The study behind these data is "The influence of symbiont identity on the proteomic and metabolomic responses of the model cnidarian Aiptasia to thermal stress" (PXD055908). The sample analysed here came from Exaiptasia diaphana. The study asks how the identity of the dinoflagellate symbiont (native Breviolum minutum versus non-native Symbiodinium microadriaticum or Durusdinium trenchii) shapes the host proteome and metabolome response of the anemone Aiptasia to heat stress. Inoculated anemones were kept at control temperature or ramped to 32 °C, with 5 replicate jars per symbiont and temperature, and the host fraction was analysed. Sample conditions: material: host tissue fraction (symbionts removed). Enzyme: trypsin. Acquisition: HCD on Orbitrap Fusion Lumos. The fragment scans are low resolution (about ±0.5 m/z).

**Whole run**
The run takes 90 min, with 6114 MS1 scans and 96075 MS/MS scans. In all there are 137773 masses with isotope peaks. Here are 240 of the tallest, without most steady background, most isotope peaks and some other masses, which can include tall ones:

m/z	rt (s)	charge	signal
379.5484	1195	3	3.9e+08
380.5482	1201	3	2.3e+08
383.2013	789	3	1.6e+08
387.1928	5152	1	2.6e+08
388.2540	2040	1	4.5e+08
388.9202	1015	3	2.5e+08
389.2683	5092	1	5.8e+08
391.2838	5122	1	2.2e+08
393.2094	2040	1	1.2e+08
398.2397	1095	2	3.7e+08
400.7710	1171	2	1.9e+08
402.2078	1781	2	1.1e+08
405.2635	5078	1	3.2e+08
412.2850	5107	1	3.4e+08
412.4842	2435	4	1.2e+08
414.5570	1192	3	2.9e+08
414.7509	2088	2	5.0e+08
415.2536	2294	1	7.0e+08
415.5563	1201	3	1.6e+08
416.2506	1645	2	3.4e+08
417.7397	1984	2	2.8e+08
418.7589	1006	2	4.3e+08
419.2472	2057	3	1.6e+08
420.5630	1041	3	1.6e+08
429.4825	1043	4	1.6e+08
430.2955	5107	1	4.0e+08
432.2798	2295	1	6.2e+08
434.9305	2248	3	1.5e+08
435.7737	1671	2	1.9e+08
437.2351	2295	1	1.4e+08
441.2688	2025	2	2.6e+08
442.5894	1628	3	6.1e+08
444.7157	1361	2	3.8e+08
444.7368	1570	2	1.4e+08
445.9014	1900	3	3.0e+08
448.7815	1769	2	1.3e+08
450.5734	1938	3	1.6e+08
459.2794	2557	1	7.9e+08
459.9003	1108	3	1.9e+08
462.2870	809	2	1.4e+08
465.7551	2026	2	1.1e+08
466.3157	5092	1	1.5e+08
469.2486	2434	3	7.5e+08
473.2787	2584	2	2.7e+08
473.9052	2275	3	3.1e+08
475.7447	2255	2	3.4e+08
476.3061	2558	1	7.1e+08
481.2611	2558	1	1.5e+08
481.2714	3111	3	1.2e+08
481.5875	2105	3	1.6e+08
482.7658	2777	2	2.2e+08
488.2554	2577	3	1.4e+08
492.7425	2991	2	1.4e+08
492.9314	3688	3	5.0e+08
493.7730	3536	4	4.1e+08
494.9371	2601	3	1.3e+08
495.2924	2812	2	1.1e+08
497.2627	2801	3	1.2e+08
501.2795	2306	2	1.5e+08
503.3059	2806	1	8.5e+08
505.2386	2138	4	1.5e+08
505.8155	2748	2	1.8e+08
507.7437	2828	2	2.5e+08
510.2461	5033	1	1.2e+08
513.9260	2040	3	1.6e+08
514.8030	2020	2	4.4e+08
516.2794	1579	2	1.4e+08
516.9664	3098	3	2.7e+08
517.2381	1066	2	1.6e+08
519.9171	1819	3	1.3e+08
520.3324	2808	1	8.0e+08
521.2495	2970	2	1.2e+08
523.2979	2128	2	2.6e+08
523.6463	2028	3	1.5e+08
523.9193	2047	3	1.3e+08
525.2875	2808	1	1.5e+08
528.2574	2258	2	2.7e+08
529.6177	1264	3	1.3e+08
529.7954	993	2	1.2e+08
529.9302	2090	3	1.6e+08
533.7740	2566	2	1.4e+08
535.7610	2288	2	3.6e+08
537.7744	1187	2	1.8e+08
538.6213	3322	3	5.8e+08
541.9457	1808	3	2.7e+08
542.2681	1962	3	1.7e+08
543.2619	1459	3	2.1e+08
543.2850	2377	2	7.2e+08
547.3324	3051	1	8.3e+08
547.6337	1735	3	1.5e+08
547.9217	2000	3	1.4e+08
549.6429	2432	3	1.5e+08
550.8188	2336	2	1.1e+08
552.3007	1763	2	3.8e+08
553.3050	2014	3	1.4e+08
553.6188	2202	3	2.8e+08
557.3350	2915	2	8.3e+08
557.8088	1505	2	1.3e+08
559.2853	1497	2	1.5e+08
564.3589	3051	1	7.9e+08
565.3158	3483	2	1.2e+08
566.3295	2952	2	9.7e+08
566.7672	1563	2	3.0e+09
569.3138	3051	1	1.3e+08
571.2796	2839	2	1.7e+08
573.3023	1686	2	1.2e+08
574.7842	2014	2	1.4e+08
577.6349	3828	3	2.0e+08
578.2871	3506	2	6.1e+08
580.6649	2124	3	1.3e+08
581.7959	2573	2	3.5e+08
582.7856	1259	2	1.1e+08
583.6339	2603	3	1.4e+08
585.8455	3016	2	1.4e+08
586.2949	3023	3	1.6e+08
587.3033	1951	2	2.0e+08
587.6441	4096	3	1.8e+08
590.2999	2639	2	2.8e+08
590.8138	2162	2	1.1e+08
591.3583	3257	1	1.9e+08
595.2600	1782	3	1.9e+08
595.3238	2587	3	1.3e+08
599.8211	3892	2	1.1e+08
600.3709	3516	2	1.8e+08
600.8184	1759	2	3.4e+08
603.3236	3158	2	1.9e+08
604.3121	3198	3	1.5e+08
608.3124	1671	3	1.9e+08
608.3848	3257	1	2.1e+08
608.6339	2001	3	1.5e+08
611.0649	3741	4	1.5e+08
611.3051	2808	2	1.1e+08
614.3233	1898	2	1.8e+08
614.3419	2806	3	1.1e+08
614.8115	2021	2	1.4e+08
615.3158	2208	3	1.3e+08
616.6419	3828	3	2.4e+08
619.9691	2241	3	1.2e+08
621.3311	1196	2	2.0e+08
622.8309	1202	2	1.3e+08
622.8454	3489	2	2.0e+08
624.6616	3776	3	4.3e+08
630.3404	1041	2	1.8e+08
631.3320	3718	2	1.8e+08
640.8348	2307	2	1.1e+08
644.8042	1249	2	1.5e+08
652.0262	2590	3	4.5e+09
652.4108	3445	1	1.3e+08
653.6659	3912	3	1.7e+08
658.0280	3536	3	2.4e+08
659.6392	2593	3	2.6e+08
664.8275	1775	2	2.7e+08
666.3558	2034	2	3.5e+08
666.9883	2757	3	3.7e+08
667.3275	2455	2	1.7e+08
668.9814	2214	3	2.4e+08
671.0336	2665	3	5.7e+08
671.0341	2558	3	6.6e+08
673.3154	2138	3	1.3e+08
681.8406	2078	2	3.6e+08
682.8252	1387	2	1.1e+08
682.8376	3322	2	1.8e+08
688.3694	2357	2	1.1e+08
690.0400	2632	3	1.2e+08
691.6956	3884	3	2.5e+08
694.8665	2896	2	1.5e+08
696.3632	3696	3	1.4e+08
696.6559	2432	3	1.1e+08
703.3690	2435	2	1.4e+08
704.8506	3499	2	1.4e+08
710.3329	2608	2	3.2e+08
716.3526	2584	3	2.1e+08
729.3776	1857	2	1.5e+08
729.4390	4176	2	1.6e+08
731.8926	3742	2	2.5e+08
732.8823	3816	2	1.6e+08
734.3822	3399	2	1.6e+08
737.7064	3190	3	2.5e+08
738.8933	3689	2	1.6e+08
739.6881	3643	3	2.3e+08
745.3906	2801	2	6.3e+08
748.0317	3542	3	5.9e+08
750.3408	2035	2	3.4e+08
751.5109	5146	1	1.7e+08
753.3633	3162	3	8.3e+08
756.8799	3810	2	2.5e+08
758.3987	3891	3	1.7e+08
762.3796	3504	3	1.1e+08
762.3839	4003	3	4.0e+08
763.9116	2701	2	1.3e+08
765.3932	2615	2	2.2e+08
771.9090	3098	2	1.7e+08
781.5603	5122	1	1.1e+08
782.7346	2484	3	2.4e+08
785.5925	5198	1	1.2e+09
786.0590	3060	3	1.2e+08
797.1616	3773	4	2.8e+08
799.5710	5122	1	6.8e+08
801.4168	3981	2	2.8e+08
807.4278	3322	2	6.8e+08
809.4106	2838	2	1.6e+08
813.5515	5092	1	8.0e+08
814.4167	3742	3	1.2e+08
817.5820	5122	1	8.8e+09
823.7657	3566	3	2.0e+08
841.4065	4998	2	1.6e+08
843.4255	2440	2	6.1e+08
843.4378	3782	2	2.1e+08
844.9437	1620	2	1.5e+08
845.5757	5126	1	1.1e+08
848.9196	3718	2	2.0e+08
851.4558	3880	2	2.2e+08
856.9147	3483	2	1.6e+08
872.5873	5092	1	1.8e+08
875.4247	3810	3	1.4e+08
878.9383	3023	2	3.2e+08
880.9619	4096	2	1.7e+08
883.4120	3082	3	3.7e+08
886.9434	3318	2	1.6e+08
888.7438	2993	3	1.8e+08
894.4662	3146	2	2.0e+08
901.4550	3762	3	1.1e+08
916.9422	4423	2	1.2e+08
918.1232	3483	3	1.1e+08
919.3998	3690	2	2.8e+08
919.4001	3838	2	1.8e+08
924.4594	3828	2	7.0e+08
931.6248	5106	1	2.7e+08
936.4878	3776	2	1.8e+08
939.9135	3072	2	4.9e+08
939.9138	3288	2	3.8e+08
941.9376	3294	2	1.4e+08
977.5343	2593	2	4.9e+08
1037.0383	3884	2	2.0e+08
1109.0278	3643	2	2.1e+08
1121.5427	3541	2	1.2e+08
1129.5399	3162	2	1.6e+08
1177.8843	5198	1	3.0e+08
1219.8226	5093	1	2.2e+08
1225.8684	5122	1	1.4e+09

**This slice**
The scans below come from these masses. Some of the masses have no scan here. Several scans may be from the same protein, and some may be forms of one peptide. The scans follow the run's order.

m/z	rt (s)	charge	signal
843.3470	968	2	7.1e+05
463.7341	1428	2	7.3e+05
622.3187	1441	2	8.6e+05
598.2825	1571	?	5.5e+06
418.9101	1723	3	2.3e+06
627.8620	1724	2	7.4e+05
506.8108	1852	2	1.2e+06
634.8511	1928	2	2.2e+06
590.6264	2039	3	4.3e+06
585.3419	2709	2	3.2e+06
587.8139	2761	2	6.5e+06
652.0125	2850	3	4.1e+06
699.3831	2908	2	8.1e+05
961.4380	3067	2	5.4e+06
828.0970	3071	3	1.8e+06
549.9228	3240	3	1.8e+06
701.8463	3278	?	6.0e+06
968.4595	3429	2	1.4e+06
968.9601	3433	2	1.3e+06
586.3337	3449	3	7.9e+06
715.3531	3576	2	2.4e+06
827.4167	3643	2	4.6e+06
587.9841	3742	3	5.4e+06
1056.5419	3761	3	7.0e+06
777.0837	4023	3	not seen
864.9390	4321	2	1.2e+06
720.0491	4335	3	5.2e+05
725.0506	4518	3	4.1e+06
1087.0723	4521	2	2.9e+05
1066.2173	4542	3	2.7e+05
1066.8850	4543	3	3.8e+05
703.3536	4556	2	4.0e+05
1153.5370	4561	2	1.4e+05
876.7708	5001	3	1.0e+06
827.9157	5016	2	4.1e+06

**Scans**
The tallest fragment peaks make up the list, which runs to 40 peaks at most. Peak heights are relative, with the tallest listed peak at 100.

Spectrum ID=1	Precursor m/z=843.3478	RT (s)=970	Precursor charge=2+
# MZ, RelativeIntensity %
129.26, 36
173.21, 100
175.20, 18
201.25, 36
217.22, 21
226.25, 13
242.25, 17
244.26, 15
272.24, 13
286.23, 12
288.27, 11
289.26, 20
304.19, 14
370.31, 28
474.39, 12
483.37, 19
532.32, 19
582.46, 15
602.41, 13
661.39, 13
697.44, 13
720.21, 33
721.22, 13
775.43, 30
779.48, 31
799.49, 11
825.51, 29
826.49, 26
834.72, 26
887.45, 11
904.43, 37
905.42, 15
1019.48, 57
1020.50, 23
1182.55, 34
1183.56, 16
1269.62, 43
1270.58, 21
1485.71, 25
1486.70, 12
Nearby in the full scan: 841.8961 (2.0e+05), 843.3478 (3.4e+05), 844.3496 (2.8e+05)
Top candidate: TVSESYDENENENR, probability 0.99
Matched peaks:
- y1, 175.20
- y2, 289.26
- y4, 532.32
- y5, 661.39
- y6, 775.43
- y7, 904.43
- y8, 1019.48
- y9, 1182.55
- y10, 1269.62
- y12, 1485.71
- b2, 201.25
- b3, 288.27
- y2-NH3, 272.24
- y7-NH3, 887.45
- a2, 173.21
- parent-H2O^2, 834.72
- y7 isotope, 905.42
- y8 isotope, 1020.50
- y9 isotope, 1183.56
- y10 isotope, 1270.58
- y12 isotope, 1486.70

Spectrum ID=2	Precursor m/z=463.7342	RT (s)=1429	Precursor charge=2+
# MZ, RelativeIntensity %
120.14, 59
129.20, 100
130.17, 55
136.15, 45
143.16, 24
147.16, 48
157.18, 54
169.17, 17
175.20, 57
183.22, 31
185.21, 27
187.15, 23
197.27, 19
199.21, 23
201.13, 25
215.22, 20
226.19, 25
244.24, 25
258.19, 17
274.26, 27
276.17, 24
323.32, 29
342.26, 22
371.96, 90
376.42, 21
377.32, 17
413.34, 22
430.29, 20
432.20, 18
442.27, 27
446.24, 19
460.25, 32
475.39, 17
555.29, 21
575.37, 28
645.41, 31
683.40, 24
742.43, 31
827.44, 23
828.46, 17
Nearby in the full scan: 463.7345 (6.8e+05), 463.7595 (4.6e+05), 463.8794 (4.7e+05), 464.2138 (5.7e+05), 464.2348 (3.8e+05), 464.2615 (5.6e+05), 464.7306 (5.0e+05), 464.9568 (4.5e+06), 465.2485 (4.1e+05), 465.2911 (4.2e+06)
Top candidate: VGSPFYEK, probability 0.99
Matched peaks:
- y1, 147.16
- y2, 276.17
- y5, 683.40
- y5^2, 342.26
- y7, 827.44
- b2, 157.18
- b3, 244.24
- y2-H2O, 258.19
- b3-H2O, 226.19
- a2 or y1-H2O, 129.20
- imm(F), 120.14
- imm(Y), 136.15

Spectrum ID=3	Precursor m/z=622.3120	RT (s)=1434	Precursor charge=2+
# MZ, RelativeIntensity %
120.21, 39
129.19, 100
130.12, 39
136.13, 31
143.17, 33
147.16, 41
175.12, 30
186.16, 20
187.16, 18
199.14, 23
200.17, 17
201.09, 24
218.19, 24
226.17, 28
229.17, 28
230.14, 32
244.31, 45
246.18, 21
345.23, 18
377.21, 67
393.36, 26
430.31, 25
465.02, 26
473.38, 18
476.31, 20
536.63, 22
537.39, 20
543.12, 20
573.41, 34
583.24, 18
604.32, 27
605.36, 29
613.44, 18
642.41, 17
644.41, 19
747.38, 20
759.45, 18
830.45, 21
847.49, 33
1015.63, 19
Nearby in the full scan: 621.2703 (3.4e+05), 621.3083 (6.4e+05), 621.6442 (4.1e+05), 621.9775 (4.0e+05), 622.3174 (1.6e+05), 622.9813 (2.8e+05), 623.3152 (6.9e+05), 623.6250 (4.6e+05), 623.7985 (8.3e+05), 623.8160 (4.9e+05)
Top candidate: IDANADGEITPK, probability 0.99
Matched peaks:
- y1, 147.16
- y2, 244.31
- y3, 345.23
- y6, 644.41
- y7, 759.45
- y8, 830.45
- y10, 1015.63
- b2, 229.17
- y1-H2O, 129.19
- y2-H2O, 226.17
- b6-NH3, 583.24
- a2, 201.09
- parent-H2O^2, 613.44

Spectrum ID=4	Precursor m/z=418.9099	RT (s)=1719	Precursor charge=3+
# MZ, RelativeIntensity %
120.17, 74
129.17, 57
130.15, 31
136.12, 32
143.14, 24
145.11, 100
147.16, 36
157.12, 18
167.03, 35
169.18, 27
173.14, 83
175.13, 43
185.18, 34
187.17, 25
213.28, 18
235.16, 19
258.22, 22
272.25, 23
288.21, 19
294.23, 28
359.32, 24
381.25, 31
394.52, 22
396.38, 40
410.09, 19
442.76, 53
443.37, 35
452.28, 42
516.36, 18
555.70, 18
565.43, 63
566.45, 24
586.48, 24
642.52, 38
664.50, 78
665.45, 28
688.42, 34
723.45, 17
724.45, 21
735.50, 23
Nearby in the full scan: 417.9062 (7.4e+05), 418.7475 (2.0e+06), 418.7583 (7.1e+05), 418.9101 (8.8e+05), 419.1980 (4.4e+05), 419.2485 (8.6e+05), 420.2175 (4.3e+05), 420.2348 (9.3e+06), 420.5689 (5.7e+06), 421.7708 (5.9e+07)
Top candidate: SGLLPVGDKGVGR, probability 0.99
Matched peaks:
- y1, 175.13
- y5, 516.36
- y7, 688.42
- y8^2, 394.52
- y9^2, 442.76
- y11^2, 555.70
- b2, 145.11
- b3, 258.22
- y1-H2O, 157.12

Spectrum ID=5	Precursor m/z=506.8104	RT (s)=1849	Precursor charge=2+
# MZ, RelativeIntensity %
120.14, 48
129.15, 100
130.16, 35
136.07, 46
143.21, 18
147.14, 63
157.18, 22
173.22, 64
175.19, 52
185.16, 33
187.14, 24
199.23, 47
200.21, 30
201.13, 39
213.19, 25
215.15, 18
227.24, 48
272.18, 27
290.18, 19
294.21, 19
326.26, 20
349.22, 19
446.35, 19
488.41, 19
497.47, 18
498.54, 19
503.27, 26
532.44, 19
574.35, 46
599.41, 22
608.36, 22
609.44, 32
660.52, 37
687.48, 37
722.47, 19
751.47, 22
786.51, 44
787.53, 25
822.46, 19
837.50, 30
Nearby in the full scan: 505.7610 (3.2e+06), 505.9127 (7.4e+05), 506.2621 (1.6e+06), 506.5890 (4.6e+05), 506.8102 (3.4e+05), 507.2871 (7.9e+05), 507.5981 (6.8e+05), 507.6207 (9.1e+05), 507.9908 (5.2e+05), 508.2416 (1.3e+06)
Top candidate: LIVLASGSPR, probability 0.95
Matched peaks:
- y1, 175.19
- y2, 272.18
- y5, 503.27
- y6, 574.35
- y7, 687.48
- y8, 786.51
- b2, 227.24
- b3, 326.26
- y1-H2O, 157.18
- a2, 199.23
- y8 isotope, 787.53

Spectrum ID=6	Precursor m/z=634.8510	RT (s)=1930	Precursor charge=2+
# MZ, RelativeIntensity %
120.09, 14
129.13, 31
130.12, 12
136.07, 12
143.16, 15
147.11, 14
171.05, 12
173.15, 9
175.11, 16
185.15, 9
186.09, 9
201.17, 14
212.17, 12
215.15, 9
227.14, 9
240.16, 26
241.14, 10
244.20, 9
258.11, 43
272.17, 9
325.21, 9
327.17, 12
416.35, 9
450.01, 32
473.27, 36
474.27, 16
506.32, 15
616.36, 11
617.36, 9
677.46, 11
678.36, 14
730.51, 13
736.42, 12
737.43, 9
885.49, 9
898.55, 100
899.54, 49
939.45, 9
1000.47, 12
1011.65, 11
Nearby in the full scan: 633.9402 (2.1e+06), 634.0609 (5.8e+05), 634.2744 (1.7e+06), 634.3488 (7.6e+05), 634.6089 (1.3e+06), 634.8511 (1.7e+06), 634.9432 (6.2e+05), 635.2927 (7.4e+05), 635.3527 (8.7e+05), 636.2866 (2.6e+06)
Top candidate: EQIPASQLVQR, probability 0.80
Matched peaks:
- y1, 175.11
- y6, 730.51
- y8, 898.55
- y8^2, 450.01
- y9, 1011.65
- y9^2, 506.32
- b2, 258.11
- b2-H2O, 240.16
- b7-H2O, 736.42
- y8 isotope, 899.54

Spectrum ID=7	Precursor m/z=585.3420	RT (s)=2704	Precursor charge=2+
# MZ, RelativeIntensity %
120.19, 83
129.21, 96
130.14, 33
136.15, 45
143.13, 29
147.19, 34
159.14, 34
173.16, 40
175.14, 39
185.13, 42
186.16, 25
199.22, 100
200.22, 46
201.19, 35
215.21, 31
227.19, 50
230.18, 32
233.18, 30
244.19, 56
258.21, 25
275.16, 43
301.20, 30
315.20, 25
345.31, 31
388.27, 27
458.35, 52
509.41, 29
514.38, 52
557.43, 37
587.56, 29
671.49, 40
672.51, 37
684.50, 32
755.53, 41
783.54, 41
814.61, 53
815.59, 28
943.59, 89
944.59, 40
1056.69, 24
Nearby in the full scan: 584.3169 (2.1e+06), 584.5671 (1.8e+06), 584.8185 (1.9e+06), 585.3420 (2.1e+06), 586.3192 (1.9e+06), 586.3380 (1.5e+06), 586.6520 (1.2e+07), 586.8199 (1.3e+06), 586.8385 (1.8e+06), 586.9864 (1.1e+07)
Top candidate: ILEDAGILTPK, probability 0.99
Matched peaks:
- y1, 147.19
- y2, 244.19
- y3, 345.31
- y4, 458.35
- y6^2, 315.20
- y8, 814.61
- y9, 943.59
- y10, 1056.69
- b2, 227.19
- y1-H2O, 129.21
- a2, 199.22
- y8 isotope, 815.59
- y9 isotope, 944.59

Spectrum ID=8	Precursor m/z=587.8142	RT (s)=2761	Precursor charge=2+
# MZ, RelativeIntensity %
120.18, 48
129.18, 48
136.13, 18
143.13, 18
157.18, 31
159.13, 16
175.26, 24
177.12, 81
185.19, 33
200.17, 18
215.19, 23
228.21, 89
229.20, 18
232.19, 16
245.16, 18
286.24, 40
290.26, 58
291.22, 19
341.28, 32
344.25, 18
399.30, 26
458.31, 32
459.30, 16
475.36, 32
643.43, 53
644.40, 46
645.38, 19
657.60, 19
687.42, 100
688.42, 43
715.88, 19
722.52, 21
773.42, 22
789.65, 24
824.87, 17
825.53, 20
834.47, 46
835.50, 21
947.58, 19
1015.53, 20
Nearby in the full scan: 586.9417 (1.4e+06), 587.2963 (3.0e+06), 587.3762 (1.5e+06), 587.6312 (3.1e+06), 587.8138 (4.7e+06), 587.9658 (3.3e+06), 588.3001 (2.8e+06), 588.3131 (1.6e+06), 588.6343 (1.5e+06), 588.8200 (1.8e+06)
Top candidate: LNIFPDGGVSR, probability 0.99
Matched peaks:
- y1, 175.26
- y5, 475.36
- y7, 687.42
- y8, 834.47
- y9, 947.58
- b2, 228.21
- b3, 341.28
- y1-H2O, 157.18
- y2-NH3, 245.16
- y5-NH3, 458.31
- a2, 200.17
- y3-NH3 or y7^2, 344.25
- imm(F), 120.18
- y7 isotope, 688.42
- y8 isotope, 835.50

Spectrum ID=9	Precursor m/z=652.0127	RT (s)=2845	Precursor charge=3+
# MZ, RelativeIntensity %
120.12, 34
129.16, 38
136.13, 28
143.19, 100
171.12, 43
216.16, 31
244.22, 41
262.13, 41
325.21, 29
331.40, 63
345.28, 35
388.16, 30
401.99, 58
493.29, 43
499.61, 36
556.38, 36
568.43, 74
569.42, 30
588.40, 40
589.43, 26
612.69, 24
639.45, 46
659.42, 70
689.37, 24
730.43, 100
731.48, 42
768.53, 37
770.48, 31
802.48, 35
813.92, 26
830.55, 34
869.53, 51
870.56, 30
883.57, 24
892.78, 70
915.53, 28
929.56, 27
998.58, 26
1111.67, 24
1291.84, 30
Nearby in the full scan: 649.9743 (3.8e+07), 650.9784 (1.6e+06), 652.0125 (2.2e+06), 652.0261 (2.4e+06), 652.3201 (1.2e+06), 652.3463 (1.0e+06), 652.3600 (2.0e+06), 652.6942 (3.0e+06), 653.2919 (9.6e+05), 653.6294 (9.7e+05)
Top candidate: RPPGFTNLNNLAAAEVGGR, probability 0.99
Matched peaks:
- y4, 388.16
- y6, 588.40
- y7, 659.42
- y8, 730.43
- y16^2, 802.48
- b7, 770.48
- b8, 883.57
- b9^2, 499.61
- b10, 1111.67
- b10^2, 556.38
- b11^2, 612.69
- a1, 129.16
- b12-H2O^2 or b6-NH3, 639.45
- imm(F), 120.12
- y8 isotope, 731.48

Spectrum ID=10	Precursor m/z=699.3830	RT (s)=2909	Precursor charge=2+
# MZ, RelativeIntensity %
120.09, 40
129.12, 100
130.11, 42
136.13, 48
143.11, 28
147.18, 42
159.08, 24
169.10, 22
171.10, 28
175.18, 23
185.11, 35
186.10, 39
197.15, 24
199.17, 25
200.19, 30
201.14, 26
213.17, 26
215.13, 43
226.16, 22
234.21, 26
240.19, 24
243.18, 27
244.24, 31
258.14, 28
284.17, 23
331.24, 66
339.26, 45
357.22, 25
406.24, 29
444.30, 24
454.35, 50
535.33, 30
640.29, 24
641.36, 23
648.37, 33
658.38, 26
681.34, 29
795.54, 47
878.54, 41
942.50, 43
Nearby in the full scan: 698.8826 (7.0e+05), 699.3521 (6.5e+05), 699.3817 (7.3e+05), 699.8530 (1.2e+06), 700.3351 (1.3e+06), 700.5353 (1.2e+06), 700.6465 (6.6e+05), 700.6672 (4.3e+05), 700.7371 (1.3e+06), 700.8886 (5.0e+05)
Top candidate: KNPNFDQPVLPK isolated at M+1, probability 0.99
Matched peaks:
- y1, 147.18
- y2, 244.24
- y3, 357.22
- b2, 243.18
- b4, 454.35
- y1-H2O, 129.12
- y3-H2O, 339.26
- y5-H2O, 535.33
- b2-NH3, 226.16
- a2, 215.13
- imm(F), 120.09

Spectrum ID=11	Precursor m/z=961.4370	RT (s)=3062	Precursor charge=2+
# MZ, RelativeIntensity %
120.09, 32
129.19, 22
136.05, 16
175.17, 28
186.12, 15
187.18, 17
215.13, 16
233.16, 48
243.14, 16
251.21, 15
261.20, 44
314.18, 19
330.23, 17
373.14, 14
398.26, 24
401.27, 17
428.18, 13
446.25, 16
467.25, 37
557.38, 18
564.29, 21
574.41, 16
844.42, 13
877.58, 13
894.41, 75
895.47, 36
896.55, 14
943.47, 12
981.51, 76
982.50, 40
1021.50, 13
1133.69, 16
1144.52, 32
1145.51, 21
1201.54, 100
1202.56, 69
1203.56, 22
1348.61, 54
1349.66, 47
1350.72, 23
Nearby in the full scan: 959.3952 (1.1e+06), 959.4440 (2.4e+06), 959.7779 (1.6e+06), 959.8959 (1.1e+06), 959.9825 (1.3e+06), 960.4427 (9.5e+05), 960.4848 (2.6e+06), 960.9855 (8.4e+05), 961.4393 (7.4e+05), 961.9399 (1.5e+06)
Top candidate: FLANQFGYSPTNDYER, probability 0.99
Matched peaks:
- y1, 175.17
- y3, 467.25
- y7, 894.41
- y8, 981.51
- y9, 1144.52
- y10, 1201.54
- y11, 1348.61
- b2, 261.20
- b4, 446.25
- b5, 574.41
- y4-H2O, 564.29
- b2-H2O, 243.14
- b3-H2O, 314.18
- b4-H2O, 428.18
- b5-NH3, 557.38
- a2, 233.16
- imm(Y), 136.05
- y7 isotope, 895.47
- y8 isotope, 982.50
- y9 isotope, 1145.51
- y10 isotope, 1202.56
- y11 isotope, 1349.66

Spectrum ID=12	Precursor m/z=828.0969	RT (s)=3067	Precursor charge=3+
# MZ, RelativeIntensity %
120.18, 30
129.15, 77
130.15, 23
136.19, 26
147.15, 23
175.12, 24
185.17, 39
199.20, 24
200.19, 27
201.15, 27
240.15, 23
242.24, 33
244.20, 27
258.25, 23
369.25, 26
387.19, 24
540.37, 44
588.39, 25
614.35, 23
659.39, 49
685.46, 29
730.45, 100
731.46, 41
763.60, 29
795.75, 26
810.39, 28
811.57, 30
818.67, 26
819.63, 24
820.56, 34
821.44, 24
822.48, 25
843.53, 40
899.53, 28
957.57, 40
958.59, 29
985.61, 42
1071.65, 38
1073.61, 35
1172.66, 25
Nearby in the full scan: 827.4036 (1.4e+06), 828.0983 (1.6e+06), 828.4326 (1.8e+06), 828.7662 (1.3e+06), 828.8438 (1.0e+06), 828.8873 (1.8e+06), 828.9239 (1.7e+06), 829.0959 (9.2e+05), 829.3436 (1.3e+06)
Compared with scan 9, this peptide measures about 528.25 Da heavier. Recurring here: scan 9's y6, y7 and y8. Moved by the same mass, divided by the ion's charge: scan 9's b9^2 to 763.60 (b14^2 here), b10^2 to 820.56 (b15^2 here).
Top candidate: [Acetyl]-AAESKRPPGFTNLNNLAAAEVGGR, probability 0.90
Matched peaks:
- y1, 175.12
- y6, 588.39
- y7, 659.39
- y8, 730.45
- y9, 843.53
- y10, 957.57
- y11, 1071.65
- y18^2, 899.53
- b2, 185.17
- b6, 685.46
- b14^2, 763.60
- b15^2, 820.56
- b15-H2O^2, 811.57
- parent-H2O^3, 822.48
- imm(F), 120.18
- y8 isotope, 731.46
- y10 isotope, 958.59

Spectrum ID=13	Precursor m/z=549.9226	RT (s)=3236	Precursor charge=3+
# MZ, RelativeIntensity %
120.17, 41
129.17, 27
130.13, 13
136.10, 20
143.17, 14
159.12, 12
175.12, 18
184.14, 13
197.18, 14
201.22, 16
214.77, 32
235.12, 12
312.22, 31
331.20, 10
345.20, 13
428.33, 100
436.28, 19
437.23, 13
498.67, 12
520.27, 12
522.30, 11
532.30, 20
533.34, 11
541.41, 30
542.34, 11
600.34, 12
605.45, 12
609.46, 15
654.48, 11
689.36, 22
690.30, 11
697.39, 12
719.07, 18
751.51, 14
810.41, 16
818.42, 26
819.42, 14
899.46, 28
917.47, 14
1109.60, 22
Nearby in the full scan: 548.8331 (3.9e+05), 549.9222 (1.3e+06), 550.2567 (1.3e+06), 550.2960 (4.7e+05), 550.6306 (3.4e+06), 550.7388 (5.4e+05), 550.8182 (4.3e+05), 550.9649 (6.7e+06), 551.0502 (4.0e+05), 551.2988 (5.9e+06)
Top candidate: NPPGFAFVEFDDHR, probability 0.98
Matched peaks:
- y1, 175.12
- y2, 312.22
- y5, 689.36
- y5^2, 345.20
- y6, 818.42
- y7, 917.47
- y10^3, 428.33
- y12^2, 719.07
- y7-H2O, 899.46
- a2, 184.14
- imm(F), 120.17
- y5 isotope, 690.30
- y6 isotope, 819.42

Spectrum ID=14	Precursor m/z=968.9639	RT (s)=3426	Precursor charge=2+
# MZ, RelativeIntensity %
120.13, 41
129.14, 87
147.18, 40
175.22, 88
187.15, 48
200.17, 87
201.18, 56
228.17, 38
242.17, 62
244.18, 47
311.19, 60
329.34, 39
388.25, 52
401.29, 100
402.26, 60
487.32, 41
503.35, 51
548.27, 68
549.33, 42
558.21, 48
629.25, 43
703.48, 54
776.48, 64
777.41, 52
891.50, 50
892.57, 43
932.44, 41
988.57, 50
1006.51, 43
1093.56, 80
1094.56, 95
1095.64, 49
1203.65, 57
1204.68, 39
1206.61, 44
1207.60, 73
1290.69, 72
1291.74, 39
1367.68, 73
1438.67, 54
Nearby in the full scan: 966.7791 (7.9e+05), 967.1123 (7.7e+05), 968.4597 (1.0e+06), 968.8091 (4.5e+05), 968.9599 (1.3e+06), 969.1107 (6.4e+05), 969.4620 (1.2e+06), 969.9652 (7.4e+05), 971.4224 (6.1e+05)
Top candidate: VSIQAAC[Carbamidomethyl]LSDDVEFPER isolated at M+1, probability 0.99
Matched peaks:
- y1, 175.22
- y3, 401.29
- y4, 548.27
- y6, 776.48
- y7, 891.50
- y8, 1006.51
- y9, 1093.56
- y10, 1206.61
- b2, 187.15
- imm(F), 120.13

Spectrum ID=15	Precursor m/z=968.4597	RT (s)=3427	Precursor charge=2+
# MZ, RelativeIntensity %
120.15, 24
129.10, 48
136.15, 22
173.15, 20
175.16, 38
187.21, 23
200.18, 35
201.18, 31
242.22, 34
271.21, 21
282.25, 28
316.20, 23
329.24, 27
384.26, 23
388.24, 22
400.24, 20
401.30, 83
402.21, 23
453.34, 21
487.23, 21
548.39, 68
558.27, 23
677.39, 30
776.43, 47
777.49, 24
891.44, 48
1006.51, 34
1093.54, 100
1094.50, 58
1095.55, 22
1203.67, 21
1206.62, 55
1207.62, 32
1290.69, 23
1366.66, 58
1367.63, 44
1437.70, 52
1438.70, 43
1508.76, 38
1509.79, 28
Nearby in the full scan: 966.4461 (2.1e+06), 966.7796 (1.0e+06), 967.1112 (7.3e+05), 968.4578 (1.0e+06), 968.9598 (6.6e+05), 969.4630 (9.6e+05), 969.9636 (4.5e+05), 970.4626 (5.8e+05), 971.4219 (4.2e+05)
Top candidate: VSIQAAC[Carbamidomethyl]LSDDVEFPER, probability 0.99
Matched peaks:
- y1, 175.16
- y3, 401.30
- y4, 548.39
- y5, 677.39
- y6, 776.43
- y7, 891.44
- y8, 1006.51
- y9, 1093.54
- y10, 1206.62
- y11, 1366.66
- y12, 1437.70
- y13, 1508.76
- b2, 187.21
- y3-NH3, 384.26
- b3-H2O, 282.25
- a4, 400.24
- imm(F), 120.15
- y3 isotope, 402.21
- y6 isotope, 777.49
- y9 isotope, 1094.50
- y10 isotope, 1207.62
- y11 isotope, 1367.63
- y12 isotope, 1438.70
- y13 isotope, 1509.79

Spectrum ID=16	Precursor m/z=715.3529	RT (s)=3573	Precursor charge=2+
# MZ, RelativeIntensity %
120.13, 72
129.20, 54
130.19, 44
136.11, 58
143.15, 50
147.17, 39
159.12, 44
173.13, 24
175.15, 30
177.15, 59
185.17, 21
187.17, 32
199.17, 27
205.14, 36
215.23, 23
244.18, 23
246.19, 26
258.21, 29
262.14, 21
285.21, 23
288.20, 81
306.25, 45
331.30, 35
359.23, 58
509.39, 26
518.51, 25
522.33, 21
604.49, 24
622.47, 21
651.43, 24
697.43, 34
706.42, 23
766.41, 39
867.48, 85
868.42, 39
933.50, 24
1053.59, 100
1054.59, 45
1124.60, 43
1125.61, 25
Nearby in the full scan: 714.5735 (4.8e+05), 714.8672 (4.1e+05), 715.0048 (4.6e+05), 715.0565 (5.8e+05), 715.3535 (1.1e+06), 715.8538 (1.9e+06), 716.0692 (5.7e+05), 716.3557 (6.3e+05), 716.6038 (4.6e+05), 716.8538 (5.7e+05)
Top candidate: GFTAWTDEYLVK, probability 0.99
Matched peaks:
- y1, 147.17
- y2, 246.19
- y4, 522.33
- y5, 651.43
- y6, 766.41
- y7, 867.48
- y8, 1053.59
- y9, 1124.60
- b2, 205.14
- b3, 306.25
- y1-H2O, 129.20
- y8-H2O^2, 518.51
- y10-H2O^2, 604.49
- b2-H2O, 187.17
- b3-H2O, 288.20
- a2, 177.15
- y3 or b4-H2O, 359.23
- parent-H2O^2, 706.42
- imm(F), 120.13
- imm(Y), 136.11
- imm(W), 159.12
- y7 isotope, 868.42
- y8 isotope, 1054.59
- y9 isotope, 1125.61

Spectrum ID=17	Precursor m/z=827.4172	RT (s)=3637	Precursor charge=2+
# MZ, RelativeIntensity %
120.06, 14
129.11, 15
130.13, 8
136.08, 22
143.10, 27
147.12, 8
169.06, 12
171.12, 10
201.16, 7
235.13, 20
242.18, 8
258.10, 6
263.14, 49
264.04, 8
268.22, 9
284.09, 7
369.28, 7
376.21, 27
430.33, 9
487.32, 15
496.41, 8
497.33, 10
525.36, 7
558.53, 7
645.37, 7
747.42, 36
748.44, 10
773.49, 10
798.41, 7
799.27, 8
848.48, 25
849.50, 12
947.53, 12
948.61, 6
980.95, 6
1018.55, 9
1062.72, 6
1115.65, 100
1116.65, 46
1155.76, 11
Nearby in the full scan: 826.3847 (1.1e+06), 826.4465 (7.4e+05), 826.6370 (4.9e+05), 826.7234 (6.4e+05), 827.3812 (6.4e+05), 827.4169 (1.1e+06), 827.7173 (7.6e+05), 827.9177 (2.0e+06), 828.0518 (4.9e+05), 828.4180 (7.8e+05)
Top candidate: DFLYPAVTPYPGTGR, probability 0.99
Matched peaks:
- y5, 487.32
- y7, 747.42
- y8, 848.48
- y9, 947.53
- y10, 1018.55
- y11, 1115.65
- y11^2, 558.53
- b2, 263.14
- b3, 376.21
- a2, 235.13
- imm(F), 120.06
- imm(Y), 136.08
- y7 isotope, 748.44
- y8 isotope, 849.50
- y9 isotope, 948.61
- y11 isotope, 1116.65

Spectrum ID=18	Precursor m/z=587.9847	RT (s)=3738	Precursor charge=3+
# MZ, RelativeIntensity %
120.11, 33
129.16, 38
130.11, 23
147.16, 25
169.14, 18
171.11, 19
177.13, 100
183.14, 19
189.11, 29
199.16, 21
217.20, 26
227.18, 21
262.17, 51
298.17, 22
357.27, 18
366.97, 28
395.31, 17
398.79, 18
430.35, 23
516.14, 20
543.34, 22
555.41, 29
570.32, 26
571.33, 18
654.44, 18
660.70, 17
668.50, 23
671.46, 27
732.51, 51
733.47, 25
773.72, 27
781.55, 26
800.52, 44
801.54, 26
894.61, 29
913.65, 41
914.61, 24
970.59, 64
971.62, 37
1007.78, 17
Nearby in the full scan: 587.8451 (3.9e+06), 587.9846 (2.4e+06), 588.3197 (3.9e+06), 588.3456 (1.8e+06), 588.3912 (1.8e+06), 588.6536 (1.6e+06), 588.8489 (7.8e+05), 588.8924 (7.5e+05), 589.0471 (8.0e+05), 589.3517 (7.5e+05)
Top candidate: ESPEAIFKQPIDIFK, probability 0.90
Matched peaks:
- y1, 147.16
- y6, 732.51
- y6^2, 366.97
- y11^2, 660.70
- y13^2, 773.72
- b2, 217.20
- y1-H2O, 129.16
- b2-H2O, 199.16
- b10-H2O^2, 555.41
- a2, 189.11
- b9^2 or y13^3, 516.14
- imm(F), 120.11
- y6 isotope, 733.47

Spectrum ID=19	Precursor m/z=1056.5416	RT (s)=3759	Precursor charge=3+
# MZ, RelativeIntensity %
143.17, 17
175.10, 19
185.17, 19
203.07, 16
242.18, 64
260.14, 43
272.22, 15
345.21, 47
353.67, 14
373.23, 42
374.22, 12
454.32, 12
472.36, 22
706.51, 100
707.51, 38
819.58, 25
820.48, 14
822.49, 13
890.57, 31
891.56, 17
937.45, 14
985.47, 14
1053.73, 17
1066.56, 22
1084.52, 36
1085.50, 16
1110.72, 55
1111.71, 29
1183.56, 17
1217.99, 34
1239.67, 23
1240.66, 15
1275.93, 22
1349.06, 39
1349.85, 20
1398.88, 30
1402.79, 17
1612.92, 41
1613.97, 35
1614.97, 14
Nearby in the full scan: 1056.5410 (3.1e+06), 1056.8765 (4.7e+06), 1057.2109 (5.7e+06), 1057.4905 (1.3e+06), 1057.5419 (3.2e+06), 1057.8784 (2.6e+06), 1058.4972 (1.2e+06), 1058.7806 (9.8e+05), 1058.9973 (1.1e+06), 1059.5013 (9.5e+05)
Top candidate: none found

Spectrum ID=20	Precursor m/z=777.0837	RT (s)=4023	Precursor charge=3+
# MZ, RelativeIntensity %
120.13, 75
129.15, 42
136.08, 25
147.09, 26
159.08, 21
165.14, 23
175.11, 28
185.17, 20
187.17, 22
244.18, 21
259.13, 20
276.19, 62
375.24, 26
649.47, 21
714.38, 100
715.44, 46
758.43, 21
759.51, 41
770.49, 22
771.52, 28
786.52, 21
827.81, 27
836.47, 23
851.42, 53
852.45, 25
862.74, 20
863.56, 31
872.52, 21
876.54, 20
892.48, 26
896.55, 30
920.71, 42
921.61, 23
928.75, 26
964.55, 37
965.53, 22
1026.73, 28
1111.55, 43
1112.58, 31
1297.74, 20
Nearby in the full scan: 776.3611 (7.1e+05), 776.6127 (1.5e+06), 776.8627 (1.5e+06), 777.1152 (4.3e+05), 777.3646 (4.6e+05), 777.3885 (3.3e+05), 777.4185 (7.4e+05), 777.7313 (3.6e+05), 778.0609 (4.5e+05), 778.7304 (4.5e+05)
Top candidate: RYNESLELEDAIHTAILTLK, probability 0.90
Matched peaks:
- y1, 147.09
- y7, 759.51
- y8, 896.55
- b7, 892.48
- b14^2, 836.47
- b16^2, 928.75
- b18-H2O^2, 1026.73
- a1 or y1-H2O, 129.15
- b14-H2O^2 or b14-NH3^2, 827.81
- parent-H2O^3, 771.52
- imm(Y), 136.08

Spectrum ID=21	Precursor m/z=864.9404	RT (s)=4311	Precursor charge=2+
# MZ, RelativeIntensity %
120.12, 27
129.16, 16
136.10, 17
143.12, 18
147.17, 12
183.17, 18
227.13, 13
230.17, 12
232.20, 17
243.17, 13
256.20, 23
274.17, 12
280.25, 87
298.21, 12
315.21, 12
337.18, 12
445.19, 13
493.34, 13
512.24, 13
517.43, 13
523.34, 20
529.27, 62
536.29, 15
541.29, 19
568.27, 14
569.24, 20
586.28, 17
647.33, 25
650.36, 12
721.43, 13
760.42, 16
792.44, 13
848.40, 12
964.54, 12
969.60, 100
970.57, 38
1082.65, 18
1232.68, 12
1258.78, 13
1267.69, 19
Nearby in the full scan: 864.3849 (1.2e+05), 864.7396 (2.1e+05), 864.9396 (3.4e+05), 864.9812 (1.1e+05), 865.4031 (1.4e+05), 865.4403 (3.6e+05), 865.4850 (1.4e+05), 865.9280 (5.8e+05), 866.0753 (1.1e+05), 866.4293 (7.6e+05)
Top candidate: [Carbamidomethyl]-C[Carbamidomethyl]PFGQIPLLELGDGR, probability 0.60
Matched peaks:
- y2, 232.20
- y5, 517.43
- y9, 969.60
- y10, 1082.65
- y12, 1267.69
- b2, 315.21
- b5, 647.33
- b6, 760.42
- b3-NH3, 445.19
- imm(F), 120.12

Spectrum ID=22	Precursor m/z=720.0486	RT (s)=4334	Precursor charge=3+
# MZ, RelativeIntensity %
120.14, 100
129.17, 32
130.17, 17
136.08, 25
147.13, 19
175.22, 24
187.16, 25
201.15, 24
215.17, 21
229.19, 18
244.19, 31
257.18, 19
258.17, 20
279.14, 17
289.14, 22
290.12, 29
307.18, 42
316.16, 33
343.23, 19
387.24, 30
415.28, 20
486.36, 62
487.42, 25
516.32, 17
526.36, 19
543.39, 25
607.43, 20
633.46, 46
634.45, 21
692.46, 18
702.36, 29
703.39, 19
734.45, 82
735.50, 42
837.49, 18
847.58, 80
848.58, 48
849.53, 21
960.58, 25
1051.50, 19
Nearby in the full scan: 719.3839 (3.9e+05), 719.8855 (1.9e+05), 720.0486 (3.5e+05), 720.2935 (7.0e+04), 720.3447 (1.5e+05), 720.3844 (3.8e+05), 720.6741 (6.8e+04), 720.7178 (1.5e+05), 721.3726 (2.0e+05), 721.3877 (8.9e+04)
Top candidate: VDKFQGFNDFILTFPITR, probability 0.99
Matched peaks:
- y1, 175.22
- y4, 486.36
- y5, 633.46
- y6, 734.45
- y7, 847.58
- y8, 960.58
- b2, 215.17
- b3, 343.23
- b9, 1051.50
- b9^2, 526.36
- y2-H2O, 258.17
- a2, 187.16
- imm(F), 120.14
- y4 isotope, 487.42
- y5 isotope, 634.45
- y6 isotope, 735.50
- y7 isotope, 848.58

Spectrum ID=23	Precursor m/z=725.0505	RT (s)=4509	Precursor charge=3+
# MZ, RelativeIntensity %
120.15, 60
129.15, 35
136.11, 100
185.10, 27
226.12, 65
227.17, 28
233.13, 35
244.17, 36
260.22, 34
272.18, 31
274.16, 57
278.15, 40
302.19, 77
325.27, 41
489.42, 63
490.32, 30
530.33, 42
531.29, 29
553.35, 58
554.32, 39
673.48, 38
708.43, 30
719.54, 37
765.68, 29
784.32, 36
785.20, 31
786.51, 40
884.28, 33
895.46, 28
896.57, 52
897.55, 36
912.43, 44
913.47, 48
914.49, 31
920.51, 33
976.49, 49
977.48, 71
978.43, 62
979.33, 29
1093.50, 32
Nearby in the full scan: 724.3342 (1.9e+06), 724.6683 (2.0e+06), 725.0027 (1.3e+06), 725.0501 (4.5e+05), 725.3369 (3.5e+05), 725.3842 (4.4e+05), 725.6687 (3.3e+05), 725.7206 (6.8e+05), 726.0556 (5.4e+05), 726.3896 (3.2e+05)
Top candidate: YNESLELEDAIHTAILTLK, probability 0.90
Matched peaks:
- y2, 260.22
- y8, 896.57
- y14^2, 784.32
- y16^2, 884.28
- b2, 278.15
- b9, 1093.50
- y1-H2O, 129.15
- imm(Y), 136.11
- y8 isotope, 897.55

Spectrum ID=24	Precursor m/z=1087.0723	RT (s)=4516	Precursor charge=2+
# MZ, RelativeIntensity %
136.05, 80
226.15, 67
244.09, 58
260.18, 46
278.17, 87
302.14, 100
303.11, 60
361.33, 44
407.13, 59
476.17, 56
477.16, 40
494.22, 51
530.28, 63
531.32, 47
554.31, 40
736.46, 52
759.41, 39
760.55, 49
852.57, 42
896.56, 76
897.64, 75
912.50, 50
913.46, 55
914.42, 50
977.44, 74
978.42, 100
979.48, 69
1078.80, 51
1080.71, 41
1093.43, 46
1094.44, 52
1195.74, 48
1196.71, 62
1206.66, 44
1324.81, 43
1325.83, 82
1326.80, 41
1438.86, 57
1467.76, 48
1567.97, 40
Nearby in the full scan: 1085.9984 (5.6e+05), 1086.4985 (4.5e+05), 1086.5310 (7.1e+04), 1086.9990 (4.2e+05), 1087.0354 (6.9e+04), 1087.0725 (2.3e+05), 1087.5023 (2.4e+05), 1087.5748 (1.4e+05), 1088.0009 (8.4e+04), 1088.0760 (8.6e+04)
Same neutral mass as scan 23, at another charge and at about the same time. The peaks in common include that scan's b2, b9, y2 and y8.
Top candidate: YNESLELEDAIHTAILTLK, probability 0.99
Matched peaks:
- y2, 260.18
- y3, 361.33
- y7, 759.41
- y8, 896.56
- y10, 1080.71
- y11, 1195.74
- y12, 1324.81
- b2, 278.17
- b3, 407.13
- b4, 494.22
- b6, 736.46
- b8, 978.42
- b9, 1093.43
- b4-H2O, 476.17
- b8 isotope, 979.48

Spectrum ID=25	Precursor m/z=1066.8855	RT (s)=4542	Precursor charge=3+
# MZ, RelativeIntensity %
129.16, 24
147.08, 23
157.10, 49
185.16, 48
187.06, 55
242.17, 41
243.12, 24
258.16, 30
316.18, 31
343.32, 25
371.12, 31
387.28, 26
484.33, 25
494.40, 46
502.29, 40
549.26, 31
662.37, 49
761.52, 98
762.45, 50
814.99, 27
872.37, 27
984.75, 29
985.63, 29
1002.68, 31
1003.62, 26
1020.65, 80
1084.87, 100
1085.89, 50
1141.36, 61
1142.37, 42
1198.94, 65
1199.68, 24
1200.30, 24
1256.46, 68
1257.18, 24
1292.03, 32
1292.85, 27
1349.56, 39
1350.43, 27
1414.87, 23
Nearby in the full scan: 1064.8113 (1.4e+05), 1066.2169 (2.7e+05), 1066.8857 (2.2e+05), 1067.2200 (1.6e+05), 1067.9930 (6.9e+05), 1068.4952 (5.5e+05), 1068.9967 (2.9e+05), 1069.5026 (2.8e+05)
Top candidate: LAGEEDADDIEANLLRPTGVDLQPGIFSIK isolated at M+2, probability 0.85
Matched peaks:
- y1, 147.08
- y4, 494.40
- y7, 761.52
- y9, 1002.68
- y18^2, 984.75
- y20^2, 1084.87
- y21^2, 1141.36
- y22^2, 1198.94
- y23^2, 1256.46
- y24^2, 1292.03
- y25^2, 1349.56
- b2, 185.16
- b3, 242.17
- b4, 371.12
- y1-H2O, 129.16
- y9-NH3, 985.63
- y11-NH3, 1199.68
- a2, 157.10
- a4, 343.32
- y7 isotope, 762.45

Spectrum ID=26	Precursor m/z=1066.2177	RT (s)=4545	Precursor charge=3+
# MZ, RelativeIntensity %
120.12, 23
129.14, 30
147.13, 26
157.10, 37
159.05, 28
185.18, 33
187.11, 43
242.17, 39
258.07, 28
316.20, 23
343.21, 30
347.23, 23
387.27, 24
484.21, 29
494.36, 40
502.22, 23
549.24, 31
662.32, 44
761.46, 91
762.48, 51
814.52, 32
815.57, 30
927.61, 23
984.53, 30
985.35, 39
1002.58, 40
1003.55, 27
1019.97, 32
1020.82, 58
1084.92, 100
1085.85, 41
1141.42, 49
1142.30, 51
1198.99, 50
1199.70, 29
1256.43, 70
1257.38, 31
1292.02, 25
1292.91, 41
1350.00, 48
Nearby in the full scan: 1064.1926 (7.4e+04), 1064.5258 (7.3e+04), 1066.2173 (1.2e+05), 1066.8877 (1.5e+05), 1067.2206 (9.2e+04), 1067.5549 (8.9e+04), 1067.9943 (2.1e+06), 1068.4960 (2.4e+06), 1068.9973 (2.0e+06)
Top candidate: LAGEEDADDIEANLLRPTGVDLQPGIFSIK, probability 0.99
Matched peaks:
- y1, 147.13
- y3, 347.23
- y4, 494.36
- y7, 761.46
- y9, 1002.58
- y9^2, 502.22
- y15^2, 814.52
- y17^2, 927.61
- y18^2, 984.53
- y19^2, 1019.97
- y20^2, 1084.92
- y21^2, 1141.42
- y22^2, 1198.99
- y23^2, 1256.43
- y24^2, 1292.02
- b2, 185.18
- b3, 242.17
- y1-H2O, 129.14
- y11-NH3, 1199.70
- a2, 157.10
- imm(F), 120.12
- y7 isotope, 762.48
- y9 isotope, 1003.55

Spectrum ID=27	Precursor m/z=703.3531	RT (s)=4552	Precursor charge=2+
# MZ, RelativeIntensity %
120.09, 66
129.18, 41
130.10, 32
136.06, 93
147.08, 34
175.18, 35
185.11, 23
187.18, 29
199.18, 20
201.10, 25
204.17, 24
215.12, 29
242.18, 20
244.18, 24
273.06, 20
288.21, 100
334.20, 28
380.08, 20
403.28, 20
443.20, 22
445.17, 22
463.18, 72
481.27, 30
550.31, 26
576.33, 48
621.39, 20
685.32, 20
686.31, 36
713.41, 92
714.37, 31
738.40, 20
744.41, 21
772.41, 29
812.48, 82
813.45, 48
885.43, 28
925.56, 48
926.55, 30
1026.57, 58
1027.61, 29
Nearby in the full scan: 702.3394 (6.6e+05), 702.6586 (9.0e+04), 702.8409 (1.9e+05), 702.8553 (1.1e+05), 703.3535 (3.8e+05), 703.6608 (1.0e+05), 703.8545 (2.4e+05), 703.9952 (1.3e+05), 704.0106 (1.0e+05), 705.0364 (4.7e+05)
Top candidate: [Acetyl]-SSYTLVYFDLR, probability 0.99
Matched peaks:
- y1, 175.18
- y2, 288.21
- y3, 403.28
- y4, 550.31
- y5, 713.41
- y6, 812.48
- y7, 925.56
- y8, 1026.57
- b3, 380.08
- b4, 481.27
- b2-H2O, 199.18
- b4-H2O, 463.18
- b5-H2O, 576.33
- imm(F), 120.09
- imm(Y), 136.06
- y5 isotope, 714.37
- y6 isotope, 813.45
- y7 isotope, 926.55
- y8 isotope, 1027.61

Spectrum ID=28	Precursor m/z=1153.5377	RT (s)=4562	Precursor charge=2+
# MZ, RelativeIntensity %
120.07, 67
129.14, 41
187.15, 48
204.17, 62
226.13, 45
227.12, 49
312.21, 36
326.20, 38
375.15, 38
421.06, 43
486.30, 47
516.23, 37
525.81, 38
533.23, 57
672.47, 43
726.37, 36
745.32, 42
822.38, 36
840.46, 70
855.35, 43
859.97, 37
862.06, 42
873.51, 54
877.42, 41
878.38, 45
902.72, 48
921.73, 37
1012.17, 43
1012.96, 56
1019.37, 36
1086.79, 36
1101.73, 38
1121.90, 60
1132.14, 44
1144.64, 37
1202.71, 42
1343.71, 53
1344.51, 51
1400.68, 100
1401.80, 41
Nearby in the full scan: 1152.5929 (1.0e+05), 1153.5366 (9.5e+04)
Top candidate: GEGGFLPTFGPC[Carbamidomethyl]FVNFYGSPR, probability 0.90
Matched peaks:
- y6, 726.37
- y7, 840.46
- y9, 1086.79
- y11, 1343.71
- y11^2, 672.47
- y12, 1400.68
- y15^2, 873.51
- b2, 187.15
- b3-H2O, 226.13
- parent-H2O^2, 1144.64
- imm(F), 120.07
- y11 isotope, 1344.51
- y12 isotope, 1401.80

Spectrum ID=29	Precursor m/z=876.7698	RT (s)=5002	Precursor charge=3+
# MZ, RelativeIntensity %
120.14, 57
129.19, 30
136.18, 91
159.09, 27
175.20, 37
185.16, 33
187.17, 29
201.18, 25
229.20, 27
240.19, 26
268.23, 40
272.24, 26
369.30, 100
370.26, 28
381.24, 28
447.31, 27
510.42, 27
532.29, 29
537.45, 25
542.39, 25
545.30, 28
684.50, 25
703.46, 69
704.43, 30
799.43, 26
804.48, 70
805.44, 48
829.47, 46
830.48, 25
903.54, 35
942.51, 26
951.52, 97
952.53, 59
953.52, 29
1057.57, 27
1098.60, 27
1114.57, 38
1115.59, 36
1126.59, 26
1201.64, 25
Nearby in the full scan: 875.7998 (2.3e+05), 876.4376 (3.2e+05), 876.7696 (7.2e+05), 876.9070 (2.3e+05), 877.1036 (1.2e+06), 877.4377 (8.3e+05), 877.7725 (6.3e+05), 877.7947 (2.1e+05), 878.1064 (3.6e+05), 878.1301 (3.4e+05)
Top candidate: LGVPGIIEGFDIDTSYFTGNYPPR, probability 0.90
Matched peaks:
- y1, 175.20
- y2, 272.24
- y3, 369.30
- y3^2, 185.16
- y4, 532.29
- y6, 703.46
- y7, 804.48
- y8, 951.52
- y9, 1114.57
- y10, 1201.64
- b6, 537.45
- b11, 1098.60
- imm(F), 120.14
- imm(Y), 136.18
- y3 isotope, 370.26
- y6 isotope, 704.43
- y8 isotope, 952.53

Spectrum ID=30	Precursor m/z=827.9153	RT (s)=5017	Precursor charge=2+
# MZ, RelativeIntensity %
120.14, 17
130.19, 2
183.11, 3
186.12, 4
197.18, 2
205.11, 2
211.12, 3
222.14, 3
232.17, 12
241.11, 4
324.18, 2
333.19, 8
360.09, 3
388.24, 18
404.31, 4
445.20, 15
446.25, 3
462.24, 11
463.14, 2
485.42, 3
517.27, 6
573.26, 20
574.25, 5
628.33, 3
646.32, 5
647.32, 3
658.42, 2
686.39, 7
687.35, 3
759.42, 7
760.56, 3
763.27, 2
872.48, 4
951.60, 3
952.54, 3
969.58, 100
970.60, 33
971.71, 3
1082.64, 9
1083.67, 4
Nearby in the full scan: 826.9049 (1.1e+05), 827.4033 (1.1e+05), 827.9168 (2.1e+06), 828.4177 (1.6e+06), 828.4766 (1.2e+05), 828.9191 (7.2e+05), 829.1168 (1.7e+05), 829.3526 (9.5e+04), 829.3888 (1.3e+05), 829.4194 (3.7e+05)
Top candidate: C[Pyro-carbamidomethyl]PFGQIPLLELGDGR, probability 0.75
Matched peaks:
- y2, 232.17
- y4, 404.31
- y5, 517.27
- y6, 646.32
- y7, 759.42
- y8, 872.48
- y9, 969.58
- y9^2, 485.42
- y10, 1082.64
- b2, 241.11
- b3, 388.24
- b4, 445.20
- b5, 573.26
- b6, 686.39
- y6-H2O, 628.33
- y9-H2O, 951.60
- a3, 360.09
- a6, 658.42
- imm(F), 120.14
- b4 isotope, 446.25
- b5 isotope, 574.25
- y6 isotope, 647.32
- b6 isotope, 687.35
- y7 isotope, 760.56
- y9 isotope, 970.60
- y10 isotope, 1083.67

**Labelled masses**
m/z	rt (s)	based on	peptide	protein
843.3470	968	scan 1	TVSESYDENENENR	JmjC domain-containing protein (A0A913XIE6)
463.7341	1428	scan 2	VGSPFYEK	Glutathione S-transferase (A0A913WUK5)
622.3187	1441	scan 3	IDANADGEITPK	JmjC domain-containing protein (A0A913XIE6)
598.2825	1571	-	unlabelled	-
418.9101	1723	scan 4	SGLLPVGDKGVGR	JmjC domain-containing protein (A0A913XIE6)
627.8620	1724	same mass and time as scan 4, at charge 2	SGLLPVGDKGVGR	JmjC domain-containing protein (A0A913XIE6)
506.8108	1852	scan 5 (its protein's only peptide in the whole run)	LIVLASGSPR	Uncharacterized protein (A0A913XIX7) (rests on one peptide)
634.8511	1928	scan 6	EQIPASQLVQR (uncertain)	Proteasome subunit alpha type (A0A913X4F4), if the peptide is right
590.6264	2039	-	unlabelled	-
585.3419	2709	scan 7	ILEDAGILTPK	Succinate--CoA ligase [ADP-forming] subunit beta, mitochondrial (A0A913WWN6)
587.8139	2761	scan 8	LNIFPDGGVSR	Allantoate amidinohydrolase (A0A913YUL6)
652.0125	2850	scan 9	RPPGFTNLNNLAAAEVGGR	Allantoate amidinohydrolase (A0A913YUL6)
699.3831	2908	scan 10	KNPNFDQPVLPK isolated at M+1	C2 domain-containing protein (A0A913XSE5)
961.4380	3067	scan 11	FLANQFGYSPTNDYER	Glutathione S-transferase (A0A913WUK5)
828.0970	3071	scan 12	[Acetyl]-AAESKRPPGFTNLNNLAAAEVGGR	Allantoate amidinohydrolase (A0A913YUL6)
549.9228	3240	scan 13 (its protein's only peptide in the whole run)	NPPGFAFVEFDDHR	RRM domain-containing protein (A0A913YQP8) (rests on one peptide)
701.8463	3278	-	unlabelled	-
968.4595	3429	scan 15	VSIQAAC[Carbamidomethyl]LSDDVEFPER	Allantoate amidinohydrolase (A0A913YUL6)
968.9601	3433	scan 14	VSIQAAC[Carbamidomethyl]LSDDVEFPER isolated at M+1	Allantoate amidinohydrolase (A0A913YUL6)
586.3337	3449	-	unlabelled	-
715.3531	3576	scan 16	GFTAWTDEYLVK	JmjC domain-containing protein (A0A913XIE6)
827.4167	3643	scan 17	DFLYPAVTPYPGTGR	Spermatogenesis-associated protein 6 N-terminal domain-containing protein (A0A913WVN4)
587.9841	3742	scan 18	ESPEAIFKQPIDIFK	Succinate--CoA ligase [ADP-forming] subunit beta, mitochondrial (A0A913WWN6)
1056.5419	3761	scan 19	unlabelled	-
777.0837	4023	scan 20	RYNESLELEDAIHTAILTLK	Proteasome subunit alpha type (A0A913X4F4)
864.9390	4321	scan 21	[Carbamidomethyl]-C[Carbamidomethyl]PFGQIPLLELGDGR (uncertain)	Glutathione S-transferase (A0A913WUK5), if the peptide is right
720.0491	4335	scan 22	VDKFQGFNDFILTFPITR	C2 domain-containing protein (A0A913XSE5)
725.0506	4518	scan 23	YNESLELEDAIHTAILTLK	Proteasome subunit alpha type (A0A913X4F4)
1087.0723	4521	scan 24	YNESLELEDAIHTAILTLK	Proteasome subunit alpha type (A0A913X4F4)
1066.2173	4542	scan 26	LAGEEDADDIEANLLRPTGVDLQPGIFSIK	C2 domain-containing protein (A0A913XSE5)
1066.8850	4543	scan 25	LAGEEDADDIEANLLRPTGVDLQPGIFSIK isolated at M+2	C2 domain-containing protein (A0A913XSE5)
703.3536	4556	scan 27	[Acetyl]-SSYTLVYFDLR	Glutathione S-transferase (A0A913WUK5)
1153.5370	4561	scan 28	GEGGFLPTFGPC[Carbamidomethyl]FVNFYGSPR	C2 domain-containing protein (A0A913XSE5)
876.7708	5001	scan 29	LGVPGIIEGFDIDTSYFTGNYPPR	Allantoate amidinohydrolase (A0A913YUL6)
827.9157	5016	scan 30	C[Pyro-carbamidomethyl]PFGQIPLLELGDGR (uncertain)	Glutathione S-transferase (A0A913WUK5), if the peptide is right

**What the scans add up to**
- Scans 1, 3, 4 and 16: 4 peptides of JmjC domain-containing protein (A0A913XIE6). These scans cover residues 75-86, 102-114, 464-475 and 499-512 of its 525 residues.
- Scans 2, 11 and 27: 3 peptides of Glutathione S-transferase (A0A913WUK5). These scans cover residues 2-12, 74-89 and 106-113 of its 217 residues. Scans 21 and 30 may belong here too.
- Scans 7 and 18: 2 peptides of Succinate--CoA ligase [ADP-forming] subunit beta, mitochondrial (A0A913WWN6). These scans cover residues 51-61 and 190-204 of its 455 residues.
- Scans 8, 9, 12, 14, 15 and 29: 5 peptides of Allantoate amidinohydrolase (A0A913YUL6). These scans cover residues 2-25, 80-120 and 360-370 of its 388 residues.
- Scans 10, 22, 25, 26 and 28: 4 peptides of C2 domain-containing protein (A0A913XSE5). These scans cover residues 74-103, 208-228, 1042-1053 and 1188-1205 of its 1754 residues.
- Scans 20, 23 and 24: 2 peptides of Proteasome subunit alpha type (A0A913X4F4). These scans cover residues 176-195 of its 234 residues. Scan 6 may belong here too.